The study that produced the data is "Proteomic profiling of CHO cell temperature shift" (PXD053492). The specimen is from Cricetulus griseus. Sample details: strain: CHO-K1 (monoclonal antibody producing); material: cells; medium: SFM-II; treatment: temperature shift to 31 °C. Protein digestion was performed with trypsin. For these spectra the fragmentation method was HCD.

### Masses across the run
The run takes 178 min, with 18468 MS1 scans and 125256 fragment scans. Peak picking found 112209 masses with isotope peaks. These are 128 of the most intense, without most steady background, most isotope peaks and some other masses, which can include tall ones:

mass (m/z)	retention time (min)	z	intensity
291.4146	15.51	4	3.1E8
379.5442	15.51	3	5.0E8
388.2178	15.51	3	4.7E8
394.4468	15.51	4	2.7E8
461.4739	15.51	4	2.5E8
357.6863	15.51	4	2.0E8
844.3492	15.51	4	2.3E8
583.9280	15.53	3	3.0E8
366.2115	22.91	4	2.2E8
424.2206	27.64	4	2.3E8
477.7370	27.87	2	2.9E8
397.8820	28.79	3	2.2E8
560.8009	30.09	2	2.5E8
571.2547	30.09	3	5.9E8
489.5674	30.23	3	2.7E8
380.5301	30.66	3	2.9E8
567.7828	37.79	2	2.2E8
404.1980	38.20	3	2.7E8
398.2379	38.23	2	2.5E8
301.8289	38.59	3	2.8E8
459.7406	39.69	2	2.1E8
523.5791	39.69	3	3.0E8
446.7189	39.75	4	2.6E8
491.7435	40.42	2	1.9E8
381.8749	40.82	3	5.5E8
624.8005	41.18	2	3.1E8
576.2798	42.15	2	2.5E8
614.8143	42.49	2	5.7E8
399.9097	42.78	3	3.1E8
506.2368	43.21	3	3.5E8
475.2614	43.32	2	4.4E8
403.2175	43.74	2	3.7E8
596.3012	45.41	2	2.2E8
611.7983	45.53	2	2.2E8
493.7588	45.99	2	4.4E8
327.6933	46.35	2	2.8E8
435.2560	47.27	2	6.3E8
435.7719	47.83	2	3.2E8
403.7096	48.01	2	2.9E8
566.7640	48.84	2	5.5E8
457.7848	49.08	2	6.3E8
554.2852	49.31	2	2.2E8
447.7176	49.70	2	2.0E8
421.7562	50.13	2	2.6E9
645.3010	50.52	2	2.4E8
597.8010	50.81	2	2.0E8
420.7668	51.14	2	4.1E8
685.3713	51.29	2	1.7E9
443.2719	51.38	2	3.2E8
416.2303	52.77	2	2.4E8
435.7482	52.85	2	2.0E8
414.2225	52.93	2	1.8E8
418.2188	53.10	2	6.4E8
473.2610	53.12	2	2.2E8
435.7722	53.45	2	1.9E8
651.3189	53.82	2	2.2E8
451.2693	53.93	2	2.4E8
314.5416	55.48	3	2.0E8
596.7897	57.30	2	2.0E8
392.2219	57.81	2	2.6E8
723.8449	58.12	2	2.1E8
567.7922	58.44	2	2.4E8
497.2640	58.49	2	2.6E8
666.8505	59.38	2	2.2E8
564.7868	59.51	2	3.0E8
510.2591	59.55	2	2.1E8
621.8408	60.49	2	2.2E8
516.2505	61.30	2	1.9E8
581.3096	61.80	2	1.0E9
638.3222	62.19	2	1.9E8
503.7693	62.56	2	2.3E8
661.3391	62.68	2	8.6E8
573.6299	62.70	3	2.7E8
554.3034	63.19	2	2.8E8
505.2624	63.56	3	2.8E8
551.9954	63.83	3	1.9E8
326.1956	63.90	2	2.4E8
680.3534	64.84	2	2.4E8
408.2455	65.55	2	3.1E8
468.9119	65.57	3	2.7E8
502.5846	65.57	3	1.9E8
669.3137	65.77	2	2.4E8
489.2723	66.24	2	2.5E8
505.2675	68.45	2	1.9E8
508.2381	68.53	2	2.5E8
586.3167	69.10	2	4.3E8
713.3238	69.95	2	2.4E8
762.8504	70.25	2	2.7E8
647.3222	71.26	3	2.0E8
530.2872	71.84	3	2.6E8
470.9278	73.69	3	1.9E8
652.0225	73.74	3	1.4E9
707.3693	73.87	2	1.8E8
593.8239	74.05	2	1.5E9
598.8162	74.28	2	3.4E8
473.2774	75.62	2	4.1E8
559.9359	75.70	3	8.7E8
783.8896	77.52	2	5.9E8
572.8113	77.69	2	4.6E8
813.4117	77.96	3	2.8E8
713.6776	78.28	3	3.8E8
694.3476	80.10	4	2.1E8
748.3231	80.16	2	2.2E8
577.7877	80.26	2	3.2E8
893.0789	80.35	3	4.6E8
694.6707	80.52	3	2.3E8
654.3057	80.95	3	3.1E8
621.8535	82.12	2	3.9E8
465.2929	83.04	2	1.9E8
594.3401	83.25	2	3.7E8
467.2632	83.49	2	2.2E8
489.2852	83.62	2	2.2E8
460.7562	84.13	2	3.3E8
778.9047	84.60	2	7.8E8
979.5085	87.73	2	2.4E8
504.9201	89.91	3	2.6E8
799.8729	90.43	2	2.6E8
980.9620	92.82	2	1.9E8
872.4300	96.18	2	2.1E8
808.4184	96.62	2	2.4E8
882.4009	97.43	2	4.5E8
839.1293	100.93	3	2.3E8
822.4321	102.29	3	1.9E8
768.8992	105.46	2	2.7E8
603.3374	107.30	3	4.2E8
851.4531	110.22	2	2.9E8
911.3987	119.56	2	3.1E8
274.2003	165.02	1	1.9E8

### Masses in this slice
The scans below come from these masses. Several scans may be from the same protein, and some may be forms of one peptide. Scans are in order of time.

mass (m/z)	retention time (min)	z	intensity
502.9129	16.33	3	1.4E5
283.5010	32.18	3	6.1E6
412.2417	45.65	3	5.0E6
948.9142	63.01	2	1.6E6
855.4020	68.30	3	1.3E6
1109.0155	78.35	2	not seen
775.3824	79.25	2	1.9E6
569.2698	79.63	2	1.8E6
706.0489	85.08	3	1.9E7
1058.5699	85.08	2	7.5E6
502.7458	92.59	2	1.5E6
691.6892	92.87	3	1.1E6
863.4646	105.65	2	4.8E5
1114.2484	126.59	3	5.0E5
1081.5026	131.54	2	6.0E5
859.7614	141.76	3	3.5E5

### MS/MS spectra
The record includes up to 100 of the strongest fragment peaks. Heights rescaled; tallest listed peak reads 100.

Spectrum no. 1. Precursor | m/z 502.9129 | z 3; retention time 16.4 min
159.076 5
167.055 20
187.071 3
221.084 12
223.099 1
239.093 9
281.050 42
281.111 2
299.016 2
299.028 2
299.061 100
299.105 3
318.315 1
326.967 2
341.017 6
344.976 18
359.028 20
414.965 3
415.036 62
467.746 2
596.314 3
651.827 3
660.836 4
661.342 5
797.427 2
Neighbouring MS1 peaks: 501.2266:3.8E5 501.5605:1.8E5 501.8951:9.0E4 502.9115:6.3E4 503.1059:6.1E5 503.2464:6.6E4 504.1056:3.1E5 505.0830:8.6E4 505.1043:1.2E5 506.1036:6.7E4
Suggested sequence: GEESAVHHSQQGLK
Match confidence: 0.90
Source protein: Protein AHNAK2 isoform X2 (Ahnak2, A0A9J7FZR3)
Assignments: 159.076 = a2; 661.342 = y12 2+ isotope; 660.836 = y12 2+; 651.827 = y12-H2O 2+; 596.314 = y11 2+; 187.071 = b2; 467.746 = y8 2+; 797.427 = y7

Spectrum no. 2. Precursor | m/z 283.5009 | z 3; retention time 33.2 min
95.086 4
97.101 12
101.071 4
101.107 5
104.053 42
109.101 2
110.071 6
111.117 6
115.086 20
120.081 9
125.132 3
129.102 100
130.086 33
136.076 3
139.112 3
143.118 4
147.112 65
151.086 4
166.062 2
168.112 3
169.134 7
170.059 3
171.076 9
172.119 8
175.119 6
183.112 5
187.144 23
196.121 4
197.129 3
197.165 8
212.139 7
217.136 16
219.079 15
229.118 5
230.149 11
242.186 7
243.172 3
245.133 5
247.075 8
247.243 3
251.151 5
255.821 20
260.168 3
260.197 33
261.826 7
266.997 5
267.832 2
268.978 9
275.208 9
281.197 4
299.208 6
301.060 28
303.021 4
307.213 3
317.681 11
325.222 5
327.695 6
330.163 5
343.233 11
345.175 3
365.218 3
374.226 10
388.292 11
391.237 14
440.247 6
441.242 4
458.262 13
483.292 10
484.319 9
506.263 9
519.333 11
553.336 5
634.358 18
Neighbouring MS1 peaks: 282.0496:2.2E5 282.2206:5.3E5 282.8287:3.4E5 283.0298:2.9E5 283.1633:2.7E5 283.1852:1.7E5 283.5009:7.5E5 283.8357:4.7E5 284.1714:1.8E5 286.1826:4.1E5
Suggested sequence: KTLDMIK
Match confidence: 0.65
Source protein: Endoplasmin (Hsp90b1, G3HQM6), if the peptide is right
Assignments: 129.102 = y1-H2O; 147.112 = y1; 104.053 = imm. M; 260.197 = y2; 130.086 = y1-NH3; 391.237 = y3; 458.262 = b4; 230.149 = b2; 343.233 = b3; 506.263 = y4; 172.119 = b3 2+; 212.139 = b2-H2O; 242.186 = y2-H2O; 440.247 = b4-H2O; 330.163 = int. TLD; 101.107 = a1; 325.222 = b3-H2O; 196.121 = y3 2+; 243.172 = y2-NH3

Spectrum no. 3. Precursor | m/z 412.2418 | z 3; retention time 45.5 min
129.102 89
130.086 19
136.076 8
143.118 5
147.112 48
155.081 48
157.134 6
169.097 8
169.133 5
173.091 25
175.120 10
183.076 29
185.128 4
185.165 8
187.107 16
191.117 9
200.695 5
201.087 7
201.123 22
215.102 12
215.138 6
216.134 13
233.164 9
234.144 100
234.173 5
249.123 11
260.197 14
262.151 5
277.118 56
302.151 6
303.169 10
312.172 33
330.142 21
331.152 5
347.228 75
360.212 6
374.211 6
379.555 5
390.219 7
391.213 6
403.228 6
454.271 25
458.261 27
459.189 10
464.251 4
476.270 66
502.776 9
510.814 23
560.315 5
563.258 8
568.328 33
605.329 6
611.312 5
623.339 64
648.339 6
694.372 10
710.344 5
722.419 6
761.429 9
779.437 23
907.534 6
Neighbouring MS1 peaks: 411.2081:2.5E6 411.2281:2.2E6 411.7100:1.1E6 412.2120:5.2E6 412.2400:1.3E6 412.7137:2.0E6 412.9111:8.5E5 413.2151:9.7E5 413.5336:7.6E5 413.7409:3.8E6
Suggested sequence: VDLKGPHVELK
Match confidence: 0.99
Source protein: Protein AHNAK2 isoform X2 (Ahnak2, A0A9J7FZR3)
Assignments: 129.102 = y1-H2O; 147.112 = y1; 568.328 = y10 2+; 454.271 = y8 2+; 779.437 = y7; 510.814 = y9 2+; 130.086 = y1-NH3; 187.107 = a2; 260.197 = y2; 215.102 = b2; 761.429 = y7-H2O; 390.219 = y7 2+; 907.534 = y8; 722.419 = y6; 374.211 = b7 2+
Another precursor seems to contribute: EAFEISK/2 at m/z 412.21, with 201.087 = b2; 234.144 = y2; 347.228 = y3; 476.270 = y4; 623.339 = y5; 694.372 = y6

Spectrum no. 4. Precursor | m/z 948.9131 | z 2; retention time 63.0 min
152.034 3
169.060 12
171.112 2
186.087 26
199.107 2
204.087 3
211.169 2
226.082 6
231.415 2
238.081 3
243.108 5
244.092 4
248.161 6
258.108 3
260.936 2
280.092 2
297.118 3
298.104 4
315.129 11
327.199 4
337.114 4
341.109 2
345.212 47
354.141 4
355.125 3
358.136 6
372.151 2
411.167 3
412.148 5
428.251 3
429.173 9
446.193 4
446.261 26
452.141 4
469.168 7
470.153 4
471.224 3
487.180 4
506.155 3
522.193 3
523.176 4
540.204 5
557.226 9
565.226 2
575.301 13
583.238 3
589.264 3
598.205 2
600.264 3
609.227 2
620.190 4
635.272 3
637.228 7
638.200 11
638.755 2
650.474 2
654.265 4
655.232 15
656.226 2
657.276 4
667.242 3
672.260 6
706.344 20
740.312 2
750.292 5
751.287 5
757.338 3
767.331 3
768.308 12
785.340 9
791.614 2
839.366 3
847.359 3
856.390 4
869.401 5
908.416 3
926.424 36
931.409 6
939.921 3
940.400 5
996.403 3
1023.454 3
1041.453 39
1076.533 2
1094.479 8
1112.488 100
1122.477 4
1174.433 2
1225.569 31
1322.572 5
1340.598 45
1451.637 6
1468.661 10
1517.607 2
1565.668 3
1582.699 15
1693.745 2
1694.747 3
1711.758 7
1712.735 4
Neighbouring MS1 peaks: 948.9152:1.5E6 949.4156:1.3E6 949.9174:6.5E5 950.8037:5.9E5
Suggested sequence: GQENQDIADGYMETPTK
Match confidence: 0.99
Source protein: Protein AHNAK2 isoform X2 (Ahnak2, A0A9J7FZR3)
Assignments: 1112.488 = y10; 345.212 = y3; 1340.598 = y12; 1041.453 = y9; 926.424 = y8; 1225.569 = y11; 446.261 = y4; 186.087 = b2; 706.344 = y6; 655.232 = b6-NH3; 1582.699 = y14; 575.301 = y5; 169.060 = b2-NH3; 768.308 = b7-NH3; 315.129 = b3; 1468.661 = y13; 785.340 = b7; 429.173 = b4; 557.226 = b5; 1094.479 = y10-H2O; 1711.758 = y15; 1451.637 = y13-NH3; 226.082 = int. EN-H2O; 248.161 = y2; 358.136 = int. NQD; 672.260 = b6; 940.400 = p-NH3 2+; 540.204 = b5-NH3; 412.148 = b4-NH3; 869.401 = y7; 1322.572 = y12-H2O; 243.108 = int. NQ; 354.141 = int. QEN-H2O; 487.180 = int. ENQD; 298.104 = b3-NH3; 327.199 = y3-H2O; 244.092 = int. EN; 856.390 = b8; 1565.668 = y14-NH3; 1023.454 = y9-H2O; 767.331 = b7-H2O; 428.251 = y4-H2O; 1694.747 = y15-H2O isotope; 258.108 = int. QE; 411.167 = b4-H2O; 939.921 = p-H2O 2+; 847.359 = y15-H2O 2+; 297.118 = b3-H2O; 908.416 = y8-H2O; 1693.745 = y15-H2O; 199.107 = int. TP; 171.112 = int. TP-CO; 372.151 = int. QEN

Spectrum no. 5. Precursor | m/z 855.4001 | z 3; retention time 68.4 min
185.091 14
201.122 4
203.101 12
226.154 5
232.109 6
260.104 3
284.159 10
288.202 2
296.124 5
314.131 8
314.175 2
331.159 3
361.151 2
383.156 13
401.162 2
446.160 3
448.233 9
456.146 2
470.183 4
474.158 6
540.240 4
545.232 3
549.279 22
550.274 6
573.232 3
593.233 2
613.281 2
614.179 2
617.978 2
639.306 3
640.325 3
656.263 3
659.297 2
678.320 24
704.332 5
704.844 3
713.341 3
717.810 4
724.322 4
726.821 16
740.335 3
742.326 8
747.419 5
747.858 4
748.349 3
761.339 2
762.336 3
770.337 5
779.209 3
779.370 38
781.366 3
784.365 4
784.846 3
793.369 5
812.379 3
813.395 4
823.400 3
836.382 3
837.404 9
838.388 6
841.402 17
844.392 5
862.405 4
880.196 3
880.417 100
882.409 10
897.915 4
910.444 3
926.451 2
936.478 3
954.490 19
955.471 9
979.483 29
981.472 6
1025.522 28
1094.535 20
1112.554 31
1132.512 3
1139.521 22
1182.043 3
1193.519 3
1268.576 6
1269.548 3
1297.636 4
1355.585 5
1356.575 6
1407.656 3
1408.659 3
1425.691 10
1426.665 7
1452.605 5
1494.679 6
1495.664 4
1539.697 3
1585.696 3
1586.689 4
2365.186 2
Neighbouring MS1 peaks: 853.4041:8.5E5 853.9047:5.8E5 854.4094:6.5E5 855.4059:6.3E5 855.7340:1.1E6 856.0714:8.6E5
Suggested sequence: TTVSDTHVLASPSEC[Carbamidomethyl]VTTETC[Carbamidomethyl]IR
Match confidence: 0.99
Source protein: a variant or close relative of Protein AHNAK2 isoform X2 (Ahnak2, A0A9J7FZR3)
Assignments: 880.417 = y7; 779.370 = y6; 1112.554 = b11; 979.483 = y8; 1025.522 = b10; 678.320 = y5; 549.279 = y4; 1139.521 = y9; 1094.535 = b11-H2O; 954.490 = b9; 841.402 = b8; 726.821 = y12 2+; 185.091 = b2-H2O; 203.101 = b2; 1425.691 = b14; 284.159 = b3-H2O; 448.233 = y3; 742.326 = b7; 314.131 = int. PSE; 1268.576 = y10; 232.109 = int. C[Carbamidomethyl]V-CO; 770.337 = y13 2+; 1355.585 = y11; 793.369 = b15 2+; 704.332 = b14-H2O 2+; 296.124 = int. PSE-H2O; 862.405 = y15 2+; 724.322 = b7-H2O; 1586.689 = b15 isotope; 784.365 = b15-H2O 2+; 201.122 = int. TV; 717.810 = y12-H2O 2+; 936.478 = b9-H2O; 1408.659 = b14-H2O isotope; 573.232 = int. PSEC[Carbamidomethyl]V; 713.341 = b14 2+; 1539.697 = y13; 762.336 = y6-NH3; 823.400 = b8-H2O; 1407.656 = b14-H2O; 1585.696 = b15; 260.104 = int. C[Carbamidomethyl]V; 331.159 = y5-NH3 2+; 401.162 = int. SPSE; 288.202 = y2; 761.339 = y13-H2O 2+; 361.151 = int. C[Carbamidomethyl]VT

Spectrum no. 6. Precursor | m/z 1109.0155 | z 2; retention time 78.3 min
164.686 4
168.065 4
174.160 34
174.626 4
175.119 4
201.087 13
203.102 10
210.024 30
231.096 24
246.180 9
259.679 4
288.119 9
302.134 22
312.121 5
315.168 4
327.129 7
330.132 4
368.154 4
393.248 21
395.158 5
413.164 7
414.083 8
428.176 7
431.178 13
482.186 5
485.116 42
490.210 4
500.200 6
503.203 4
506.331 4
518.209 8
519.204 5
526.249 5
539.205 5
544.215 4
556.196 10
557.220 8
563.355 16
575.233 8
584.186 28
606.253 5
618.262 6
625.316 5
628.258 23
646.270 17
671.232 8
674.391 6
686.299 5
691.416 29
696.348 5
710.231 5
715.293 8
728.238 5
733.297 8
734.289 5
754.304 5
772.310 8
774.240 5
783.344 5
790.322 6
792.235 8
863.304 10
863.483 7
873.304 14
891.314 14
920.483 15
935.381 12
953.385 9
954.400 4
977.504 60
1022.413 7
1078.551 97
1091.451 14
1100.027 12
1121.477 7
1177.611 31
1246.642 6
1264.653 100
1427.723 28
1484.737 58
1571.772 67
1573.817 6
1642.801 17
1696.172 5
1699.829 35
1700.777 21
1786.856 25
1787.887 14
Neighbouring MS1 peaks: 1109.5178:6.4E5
Suggested sequence: TEAESGASGYSVTGGGDQGLFVK
Match confidence: 0.99
Source protein: Protein AHNAK2 isoform X2 (Ahnak2, A0A9J7FZR3)
Assignments: 1264.653 = y13; 1078.551 = y11; 1571.772 = y16; 977.504 = y10; 1484.737 = y15; 1699.829 = y18; 1177.611 = y12; 691.416 = y6; 1427.723 = y14; 1786.856 = y19; 231.096 = b2; 628.258 = b7-H2O; 302.134 = b3; 393.248 = y3; 1642.801 = y17; 646.270 = b7; 563.355 = y5; 920.483 = y9; 201.087 = int. EA; 431.178 = b4; 935.381 = b10-H2O; 1100.027 = p-H2O 2+; 203.102 = a2; 246.180 = y2; 288.119 = int. AES; 953.385 = b10; 733.297 = b8; 575.233 = b6; 715.293 = b8-H2O; 772.310 = b9-H2O; 518.209 = b5; 557.220 = b6-H2O; 1121.477 = b12-H2O; 1022.413 = b11-H2O; 413.164 = b4-H2O; 1246.642 = y13-H2O; 500.200 = b5-H2O; 790.322 = b9; 674.391 = y6-NH3; 312.121 = int. EAE-H2O; 395.158 = int. SGYS; 506.331 = y4; 330.132 = int. EAE; 315.168 = int. VTGG

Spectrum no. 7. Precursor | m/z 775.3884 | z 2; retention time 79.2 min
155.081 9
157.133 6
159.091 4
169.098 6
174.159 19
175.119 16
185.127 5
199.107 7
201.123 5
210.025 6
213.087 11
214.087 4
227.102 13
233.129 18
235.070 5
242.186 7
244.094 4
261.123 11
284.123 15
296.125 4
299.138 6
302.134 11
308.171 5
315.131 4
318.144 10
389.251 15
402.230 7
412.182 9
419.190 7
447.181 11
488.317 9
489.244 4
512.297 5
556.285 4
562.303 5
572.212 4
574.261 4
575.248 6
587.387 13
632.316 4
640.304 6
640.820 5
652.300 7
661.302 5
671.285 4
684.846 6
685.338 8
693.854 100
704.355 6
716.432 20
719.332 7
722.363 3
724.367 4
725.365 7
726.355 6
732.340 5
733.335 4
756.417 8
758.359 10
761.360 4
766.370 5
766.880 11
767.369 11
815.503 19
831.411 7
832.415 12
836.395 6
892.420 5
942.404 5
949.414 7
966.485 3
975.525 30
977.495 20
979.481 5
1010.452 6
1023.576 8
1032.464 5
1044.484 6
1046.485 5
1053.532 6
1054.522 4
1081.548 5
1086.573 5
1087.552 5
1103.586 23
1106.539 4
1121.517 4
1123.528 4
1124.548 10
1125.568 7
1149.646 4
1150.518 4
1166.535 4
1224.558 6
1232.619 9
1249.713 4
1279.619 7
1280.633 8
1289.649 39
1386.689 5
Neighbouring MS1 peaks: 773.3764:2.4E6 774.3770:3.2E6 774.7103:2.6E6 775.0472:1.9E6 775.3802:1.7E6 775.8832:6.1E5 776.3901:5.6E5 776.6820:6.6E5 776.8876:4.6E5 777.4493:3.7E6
Suggested sequence: YPGEQC[Carbamidomethyl]VEVVTLR
Match confidence: 0.99
Source protein: Urokinase plasminogen activator surface receptor (Plaur, A0A9J7GI35)
Assignments: 693.854 = y12 2+; 1289.649 = y11; 975.525 = y8; 1103.586 = y9; 716.432 = y6; 815.503 = y7; 233.129 = a2; 175.119 = y1; 389.251 = y3; 284.123 = int. PGE; 587.387 = y5; 447.181 = b4; 766.880 = p-NH3 2+; 261.123 = b2; 318.144 = b3; 1232.619 = y10; 412.182 = int. PGEQ; 155.081 = int. PG; 488.317 = y4; 685.338 = y12-NH3 2+; 419.190 = a4; 684.846 = y12-H2O 2+; 575.248 = b5; 1386.689 = y12; 201.123 = int. VT; 1086.573 = y9-NH3; 766.370 = p-H2O 2+; 315.131 = int. GEQ; 671.285 = int. PGEQC[Carbamidomethyl]V; 572.212 = int. PGEQC[Carbamidomethyl]

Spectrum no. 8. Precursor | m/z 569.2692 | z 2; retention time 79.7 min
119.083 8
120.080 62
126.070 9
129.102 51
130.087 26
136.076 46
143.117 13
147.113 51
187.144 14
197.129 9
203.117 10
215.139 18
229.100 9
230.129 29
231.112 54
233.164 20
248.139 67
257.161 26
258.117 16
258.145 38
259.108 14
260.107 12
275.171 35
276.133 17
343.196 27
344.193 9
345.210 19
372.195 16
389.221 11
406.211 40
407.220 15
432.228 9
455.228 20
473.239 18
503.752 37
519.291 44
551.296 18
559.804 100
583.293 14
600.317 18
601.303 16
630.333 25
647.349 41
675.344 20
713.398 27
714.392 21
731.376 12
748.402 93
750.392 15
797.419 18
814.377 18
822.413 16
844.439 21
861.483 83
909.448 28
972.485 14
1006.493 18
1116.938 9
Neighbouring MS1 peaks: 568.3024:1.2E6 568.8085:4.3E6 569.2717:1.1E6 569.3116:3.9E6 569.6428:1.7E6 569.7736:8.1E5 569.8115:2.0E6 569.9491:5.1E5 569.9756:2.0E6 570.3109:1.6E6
Suggested sequence: MPSFGWSPTK
Match confidence: 0.99
Source protein: Protein AHNAK2 isoform X2 (Ahnak2, A0A9J7FZR3)
Assignments: 120.080 = imm. F; 129.102 = y1-H2O; 147.113 = y1; 503.752 = y9 2+; 909.448 = y8; 130.087 = y1-NH3; 455.228 = y8 2+; 675.344 = y6; 345.210 = y3; 600.317 = y5-H2O; 1006.493 = y9; 822.413 = y7; 601.303 = y5-NH3; 229.100 = b2
Another precursor seems to contribute: QFLTQLMQK/2 at m/z 568.81, with 275.171 = y2; 276.133 = b2; 406.211 = y3; 519.291 = y4; 647.349 = y5; 748.402 = y6; 861.483 = y7

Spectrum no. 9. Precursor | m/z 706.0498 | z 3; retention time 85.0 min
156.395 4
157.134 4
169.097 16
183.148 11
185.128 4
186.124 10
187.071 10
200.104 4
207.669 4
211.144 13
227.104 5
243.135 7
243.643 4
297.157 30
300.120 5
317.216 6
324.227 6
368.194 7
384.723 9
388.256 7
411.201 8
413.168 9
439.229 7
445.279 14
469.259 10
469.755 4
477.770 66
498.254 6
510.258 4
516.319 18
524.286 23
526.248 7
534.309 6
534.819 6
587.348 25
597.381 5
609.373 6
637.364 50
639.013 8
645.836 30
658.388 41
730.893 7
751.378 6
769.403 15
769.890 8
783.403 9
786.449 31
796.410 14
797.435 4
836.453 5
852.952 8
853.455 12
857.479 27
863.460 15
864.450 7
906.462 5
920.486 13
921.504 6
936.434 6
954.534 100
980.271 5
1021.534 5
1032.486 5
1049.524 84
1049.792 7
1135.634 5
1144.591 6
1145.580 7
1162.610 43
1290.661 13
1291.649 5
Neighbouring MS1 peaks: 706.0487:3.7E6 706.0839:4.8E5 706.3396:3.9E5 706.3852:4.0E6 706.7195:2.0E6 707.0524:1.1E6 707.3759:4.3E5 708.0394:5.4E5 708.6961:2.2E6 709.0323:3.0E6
Suggested sequence: LPQGQLPEGELPAQAAAGAGIK
Match confidence: 0.98
Source protein: Protein AHNAK2 isoform X2 (Ahnak2, A0A9J7FZR3)
Assignments: 954.534 = y11; 1049.524 = b10; 477.770 = y11 2+; 637.364 = b6; 1162.610 = b11; 658.388 = y8; 786.449 = y9; 297.157 = int. PAQ; 857.479 = y10; 587.348 = y7; 524.286 = b5; 516.319 = y6; 169.097 = int. PA; 863.460 = b8; 445.279 = y5; 211.144 = b2; 920.486 = b9; 183.148 = a2; 187.071 = int. EG; 469.259 = y11-NH3 2+; 413.168 = int. PEGE; 411.201 = int. PQGQ; 1145.580 = b11-NH3; 439.229 = int. PAQAA; 526.248 = int. PEGEL; 368.194 = int. PAQA; 388.256 = y4; 243.135 = int. EL; 317.216 = y3; 609.373 = a6; 1144.591 = b11-H2O; 534.309 = y12 2+; 1032.486 = b10-NH3; 227.104 = int. PE; 1021.534 = a10; 200.104 = int. AQ

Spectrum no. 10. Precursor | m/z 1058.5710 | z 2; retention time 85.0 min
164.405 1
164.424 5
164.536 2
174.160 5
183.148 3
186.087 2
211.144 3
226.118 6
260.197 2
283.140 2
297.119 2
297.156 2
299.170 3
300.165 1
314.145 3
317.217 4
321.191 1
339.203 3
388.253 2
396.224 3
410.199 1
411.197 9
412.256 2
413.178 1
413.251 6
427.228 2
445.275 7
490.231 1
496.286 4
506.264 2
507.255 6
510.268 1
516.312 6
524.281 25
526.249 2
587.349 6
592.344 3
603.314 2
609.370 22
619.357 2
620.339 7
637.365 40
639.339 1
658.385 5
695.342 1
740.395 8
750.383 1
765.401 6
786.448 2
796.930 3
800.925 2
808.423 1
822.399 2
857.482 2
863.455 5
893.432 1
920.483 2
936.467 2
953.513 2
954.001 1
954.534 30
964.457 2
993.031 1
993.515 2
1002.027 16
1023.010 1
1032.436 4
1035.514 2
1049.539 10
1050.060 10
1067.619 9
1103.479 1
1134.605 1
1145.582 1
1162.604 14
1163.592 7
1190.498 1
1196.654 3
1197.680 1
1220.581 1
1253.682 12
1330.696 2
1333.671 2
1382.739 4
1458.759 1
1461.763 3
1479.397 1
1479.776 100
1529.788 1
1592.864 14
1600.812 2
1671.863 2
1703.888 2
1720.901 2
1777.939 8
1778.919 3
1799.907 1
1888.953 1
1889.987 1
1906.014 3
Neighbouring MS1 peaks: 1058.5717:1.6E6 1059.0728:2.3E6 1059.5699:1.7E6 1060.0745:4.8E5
The same neutral mass as scan 9, at another charge and at about the same time. The peaks in common include that scan's y4, y5, y6, y7, y8, y9, y10 and y11.
Suggested sequence: LPQGQLPEGELPAQAAAGAGIK
Match confidence: 0.99
Source protein: Protein AHNAK2 isoform X2 (Ahnak2, A0A9J7FZR3)
Assignments: 1479.776 = y16; 637.365 = b6; 954.534 = y11; 524.281 = b5; 609.370 = a6; 1002.027 = y21 2+; 1162.604 = b11; 1592.864 = y17; 1253.682 = y14; 1049.539 = b10; 1050.060 = p-NH3 2+; 411.197 = int. PQGQ; 1067.619 = y12; 1777.939 = y19; 740.395 = y16 2+; 445.275 = y5; 620.339 = b6-NH3; 587.349 = y7; 226.118 = int. PQ; 516.312 = y6; 507.255 = b5-NH3; 658.385 = y8; 863.455 = b8; 496.286 = a5; 317.217 = y3; 1382.739 = y15; 211.144 = b2; 339.203 = b3; 1906.014 = y20; 183.148 = a2; 1461.763 = y16-H2O; 1196.654 = y13; 796.930 = y17 2+; 396.224 = b4; 299.170 = int. GQL; 314.145 = int. QGQ; 953.513 = y20 2+; 297.156 = int. PAQ; 786.448 = y9; 283.140 = int. PQG; 388.253 = y4; 526.249 = int. PEGEL; 427.228 = int. QGQL; 993.515 = y21-NH3 2+; 1600.812 = b16; 186.087 = int. QG; 260.197 = y2; 857.482 = y10; 1720.901 = y18; 1330.696 = b13; 920.483 = b9; 1671.863 = b17; 506.264 = b5-H2O; 619.357 = b6-H2O; 1703.888 = y18-NH3; 1145.582 = b11-NH3; 993.031 = y21-H2O 2+; 1888.953 = y20-NH3; 1529.788 = b15; 1458.759 = b14; 1134.605 = a11; 1799.907 = b19; 321.191 = b3-H2O; 510.268 = int. PAQAAA

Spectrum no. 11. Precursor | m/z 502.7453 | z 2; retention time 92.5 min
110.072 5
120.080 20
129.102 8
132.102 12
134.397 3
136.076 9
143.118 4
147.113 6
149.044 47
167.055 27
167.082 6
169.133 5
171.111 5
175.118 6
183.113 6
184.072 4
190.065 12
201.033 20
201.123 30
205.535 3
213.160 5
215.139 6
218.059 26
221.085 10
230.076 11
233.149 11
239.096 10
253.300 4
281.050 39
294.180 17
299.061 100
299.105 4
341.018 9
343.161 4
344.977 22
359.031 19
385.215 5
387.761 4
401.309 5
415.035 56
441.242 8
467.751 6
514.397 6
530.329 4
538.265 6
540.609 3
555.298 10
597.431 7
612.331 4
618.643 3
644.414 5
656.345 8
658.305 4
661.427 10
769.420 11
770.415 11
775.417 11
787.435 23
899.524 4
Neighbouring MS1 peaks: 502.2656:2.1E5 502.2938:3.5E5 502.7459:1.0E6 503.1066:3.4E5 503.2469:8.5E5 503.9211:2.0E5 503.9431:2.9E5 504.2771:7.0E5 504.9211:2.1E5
Suggested sequence: no peptide assigned

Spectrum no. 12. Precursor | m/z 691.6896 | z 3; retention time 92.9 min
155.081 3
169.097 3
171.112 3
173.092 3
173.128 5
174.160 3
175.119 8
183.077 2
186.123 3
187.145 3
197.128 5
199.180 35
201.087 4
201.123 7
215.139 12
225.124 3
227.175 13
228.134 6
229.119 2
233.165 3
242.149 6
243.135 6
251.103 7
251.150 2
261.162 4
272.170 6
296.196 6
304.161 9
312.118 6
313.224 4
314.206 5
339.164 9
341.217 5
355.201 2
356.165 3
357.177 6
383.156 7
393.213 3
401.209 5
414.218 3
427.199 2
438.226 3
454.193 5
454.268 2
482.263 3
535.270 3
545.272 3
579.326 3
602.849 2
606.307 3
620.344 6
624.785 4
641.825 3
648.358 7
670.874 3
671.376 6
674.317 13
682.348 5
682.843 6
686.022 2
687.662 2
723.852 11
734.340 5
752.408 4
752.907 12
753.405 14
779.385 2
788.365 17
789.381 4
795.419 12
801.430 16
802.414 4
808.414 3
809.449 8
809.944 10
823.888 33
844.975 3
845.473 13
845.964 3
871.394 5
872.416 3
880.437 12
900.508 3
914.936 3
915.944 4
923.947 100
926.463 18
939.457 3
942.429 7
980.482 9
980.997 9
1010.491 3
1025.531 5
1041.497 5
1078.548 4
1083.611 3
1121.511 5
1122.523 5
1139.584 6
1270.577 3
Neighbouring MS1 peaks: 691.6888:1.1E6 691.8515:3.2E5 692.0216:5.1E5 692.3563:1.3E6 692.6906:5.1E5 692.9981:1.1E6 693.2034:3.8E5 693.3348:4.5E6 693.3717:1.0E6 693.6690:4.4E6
Suggested sequence: IISLAEVVC[Carbamidomethyl]ATDVC[Carbamidomethyl]NRPR
Match confidence: 0.99
Source protein: Urokinase plasminogen activator surface receptor (Plaur, A0A9J7GI35)
Assignments: 923.947 = y16 2+; 199.180 = a2; 823.888 = y14 2+; 788.365 = y13 2+; 801.430 = y6; 227.175 = b2; 674.317 = y11 2+; 880.437 = y15 2+; 723.852 = y12 2+; 980.482 = y17 2+; 175.119 = y1; 201.123 = int. IS; 272.170 = y2; 296.196 = b3-H2O; 314.206 = b3; 401.209 = y6 2+; 173.128 = int. IS-CO; 201.087 = int. AE; 624.785 = y10 2+; 914.936 = y16-H2O 2+; 155.081 = int. AT-H2O; 173.092 = int. AT; 686.022 = p-NH3 3+; 183.077 = int. AE-H2O; 229.119 = int. EV

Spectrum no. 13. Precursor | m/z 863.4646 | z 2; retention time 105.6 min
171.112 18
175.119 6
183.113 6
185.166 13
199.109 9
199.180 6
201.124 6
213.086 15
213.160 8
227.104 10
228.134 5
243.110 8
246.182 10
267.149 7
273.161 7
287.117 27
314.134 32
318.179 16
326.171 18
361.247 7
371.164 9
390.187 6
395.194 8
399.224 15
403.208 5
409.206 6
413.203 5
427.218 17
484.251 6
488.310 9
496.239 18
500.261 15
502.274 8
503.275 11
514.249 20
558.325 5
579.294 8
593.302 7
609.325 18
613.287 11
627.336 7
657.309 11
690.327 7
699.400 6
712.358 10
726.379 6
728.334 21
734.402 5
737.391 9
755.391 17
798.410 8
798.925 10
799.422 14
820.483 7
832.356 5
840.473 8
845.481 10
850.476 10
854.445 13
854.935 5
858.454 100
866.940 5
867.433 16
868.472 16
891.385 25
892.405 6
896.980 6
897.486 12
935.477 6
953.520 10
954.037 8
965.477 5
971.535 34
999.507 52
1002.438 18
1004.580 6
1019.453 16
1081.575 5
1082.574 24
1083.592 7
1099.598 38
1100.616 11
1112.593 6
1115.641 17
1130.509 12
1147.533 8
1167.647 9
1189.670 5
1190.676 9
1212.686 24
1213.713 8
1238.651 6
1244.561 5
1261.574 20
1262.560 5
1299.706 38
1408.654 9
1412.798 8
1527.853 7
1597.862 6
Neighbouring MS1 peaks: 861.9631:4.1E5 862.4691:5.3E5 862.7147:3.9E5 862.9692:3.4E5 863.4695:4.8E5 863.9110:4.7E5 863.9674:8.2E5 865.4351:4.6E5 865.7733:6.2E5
Suggested sequence: TPDLSIQLPSADLEVK
Match confidence: 0.99
Source protein: Protein AHNAK2 isoform X2 (Ahnak2, A0A9J7FZR3)
Assignments: 858.454 = y8; 1099.598 = y10; 1299.706 = y12; 971.535 = y9; 314.134 = b3; 1212.686 = y11; 1082.574 = y10-NH3; 514.249 = b5; 171.112 = a2; 496.239 = b5-H2O; 609.325 = b6-H2O; 326.171 = int. PDL; 427.218 = b4; 755.391 = b7; 868.472 = b8; 213.086 = int. PD; 399.224 = a4; 850.476 = b8-H2O; 246.182 = y2; 953.520 = y9-H2O; 199.109 = b2; 737.391 = b7-H2O; 488.310 = y4; 1412.798 = y13; 1527.853 = y14; 627.336 = b6; 183.113 = int. LS-H2O; 409.206 = b4-H2O; 201.124 = int. LS; 1081.575 = y10-H2O; 413.203 = int. PDLS

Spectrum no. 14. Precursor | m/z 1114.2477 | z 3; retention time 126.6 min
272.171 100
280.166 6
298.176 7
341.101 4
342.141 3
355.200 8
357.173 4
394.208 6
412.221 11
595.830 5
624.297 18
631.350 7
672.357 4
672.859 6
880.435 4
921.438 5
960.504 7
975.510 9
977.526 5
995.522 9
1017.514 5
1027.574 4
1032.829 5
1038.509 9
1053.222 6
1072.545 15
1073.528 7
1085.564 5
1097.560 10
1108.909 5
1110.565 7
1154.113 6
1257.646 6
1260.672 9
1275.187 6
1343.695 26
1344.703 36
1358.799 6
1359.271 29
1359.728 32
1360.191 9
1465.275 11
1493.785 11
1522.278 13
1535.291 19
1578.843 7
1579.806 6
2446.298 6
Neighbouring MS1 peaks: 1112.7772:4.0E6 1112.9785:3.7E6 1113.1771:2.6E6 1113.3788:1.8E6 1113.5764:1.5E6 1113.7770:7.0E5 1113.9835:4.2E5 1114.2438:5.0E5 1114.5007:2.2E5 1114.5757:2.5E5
Suggested sequence: SPLGGPDPAELLLMGSYLGKPGPPQPALAQ[Deamidated]DPR
Match confidence: 0.30
Could also be: SPLGGPDPAELLLMGSYLGKPGPPQ[Deamidated]PALAQDPR (0.30)
Source protein: Nuclear pore membrane protein 121 (A0A8C2QMH1), if the peptide is right
Assignments for the leading candidate: 272.171 = y2; 1344.703 = y13; 1535.291 = b31 2+; 624.297 = b7; 1522.278 = y30 2+; 1465.275 = y28 2+; 412.221 = b5; 1493.785 = y29 2+; 1097.560 = y21 2+; 1260.672 = b13; 975.510 = y19 2+; 355.200 = b4; 298.176 = b3; 1578.843 = y31 2+; 280.166 = b3-H2O; 394.208 = b5-H2O; 672.859 = y13 2+; 1275.187 = y24 2+; 1154.113 = y22 2+; 921.438 = b10

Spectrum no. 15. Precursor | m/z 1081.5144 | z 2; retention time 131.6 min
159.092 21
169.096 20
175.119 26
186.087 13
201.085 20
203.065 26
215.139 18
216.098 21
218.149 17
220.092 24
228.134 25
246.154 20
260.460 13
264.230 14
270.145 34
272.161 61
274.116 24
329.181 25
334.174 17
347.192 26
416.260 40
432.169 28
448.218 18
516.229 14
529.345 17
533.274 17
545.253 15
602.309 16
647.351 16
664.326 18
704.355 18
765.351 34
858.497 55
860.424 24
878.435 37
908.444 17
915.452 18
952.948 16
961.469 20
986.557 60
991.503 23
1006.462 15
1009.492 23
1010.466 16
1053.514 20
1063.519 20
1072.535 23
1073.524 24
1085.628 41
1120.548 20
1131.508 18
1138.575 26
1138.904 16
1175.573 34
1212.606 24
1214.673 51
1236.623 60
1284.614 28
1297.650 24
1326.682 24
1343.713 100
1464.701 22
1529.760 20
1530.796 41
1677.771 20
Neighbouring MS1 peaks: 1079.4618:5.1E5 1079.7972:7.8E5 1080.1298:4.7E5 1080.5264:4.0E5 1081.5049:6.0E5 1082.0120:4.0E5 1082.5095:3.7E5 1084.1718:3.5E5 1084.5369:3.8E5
Suggested sequence: SWDDEWEEVQSLEIGIAR
Match confidence: 0.90
Source protein: Protein AHNAK2 isoform X2 (Ahnak2, A0A9J7FZR3)
Assignments: 1343.713 = y12; 986.557 = y9; 858.497 = y8; 1214.673 = y11; 1085.628 = y10; 416.260 = y4; 878.435 = y15-H2O 2+; 175.119 = y1; 329.181 = int. QSL; 1326.682 = y12-NH3; 274.116 = b2; 159.092 = imm. W; 246.154 = y2; 529.345 = y5

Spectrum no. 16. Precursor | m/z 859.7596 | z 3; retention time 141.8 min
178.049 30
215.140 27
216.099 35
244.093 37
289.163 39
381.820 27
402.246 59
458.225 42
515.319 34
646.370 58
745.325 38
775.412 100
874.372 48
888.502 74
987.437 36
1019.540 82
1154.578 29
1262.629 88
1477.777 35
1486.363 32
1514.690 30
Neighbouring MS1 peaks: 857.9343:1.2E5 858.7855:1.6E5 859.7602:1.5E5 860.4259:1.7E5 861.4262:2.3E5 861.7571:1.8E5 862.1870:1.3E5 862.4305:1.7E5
Suggested sequence: NTQESNAELITLNEMIEMLINR isolated at M+1
Match confidence: 0.90
Source protein: Centromere protein K-like protein (H671_2g5682, A0A061IIN0)
Assignments: 775.412 = y6; 1262.629 = y10; 1019.540 = y8; 888.502 = y7; 402.246 = y3; 646.370 = y5; 458.225 = int. TLNE; 289.163 = y2; 244.093 = int. NE; 987.437 = b9; 216.099 = b2; 215.140 = int. IT

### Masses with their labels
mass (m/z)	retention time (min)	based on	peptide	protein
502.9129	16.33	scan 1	GEESAVHHSQQGLK	Ahnak2
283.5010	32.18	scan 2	KTLDMIK (uncertain)	Hsp90b1, if the peptide is right
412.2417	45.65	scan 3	VDLKGPHVELK	Ahnak2
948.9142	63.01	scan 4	GQENQDIADGYMETPTK	Ahnak2
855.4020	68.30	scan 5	TTVSDTHVLASPSEC[Carbamidomethyl]VTTETC[Carbamidomethyl]IR	a variant or close relative of Ahnak2
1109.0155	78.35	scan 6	TEAESGASGYSVTGGGDQGLFVK	Ahnak2
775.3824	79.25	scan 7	YPGEQC[Carbamidomethyl]VEVVTLR	Plaur
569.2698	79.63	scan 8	MPSFGWSPTK	Ahnak2
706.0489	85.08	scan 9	LPQGQLPEGELPAQAAAGAGIK	Ahnak2
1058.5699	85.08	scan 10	LPQGQLPEGELPAQAAAGAGIK	Ahnak2
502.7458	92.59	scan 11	unknown	-
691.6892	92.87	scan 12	IISLAEVVC[Carbamidomethyl]ATDVC[Carbamidomethyl]NRPR	Plaur
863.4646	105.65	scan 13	TPDLSIQLPSADLEVK	Ahnak2
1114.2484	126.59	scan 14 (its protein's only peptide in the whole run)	SPLGGPDPAELLLMGSYLGKPGPPQPALAQ[Deamidated]DPR (only a guess)	Nuclear pore membrane protein 121 (A0A8C2QMH1), if the peptide is right (rests on one peptide)
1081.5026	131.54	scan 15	SWDDEWEEVQSLEIGIAR	Ahnak2
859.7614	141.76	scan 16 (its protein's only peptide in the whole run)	NTQESNAELITLNEMIEMLINR isolated at M+1	Centromere protein K-like protein (A0A061IIN0) (rests on one peptide)

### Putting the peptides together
- Scans 1, 3, 4, 5, 6, 8, 9, 10, 13 and 15: 9 peptides of Protein AHNAK2 isoform X2 (Ahnak2, A0A9J7FZR3) or of its close relatives.
- Scans 7 and 12: 2 peptides of Urokinase plasminogen activator surface receptor (Plaur, A0A9J7GI35). These scans cover residues 87-104 and 142-154 of its 327 residues.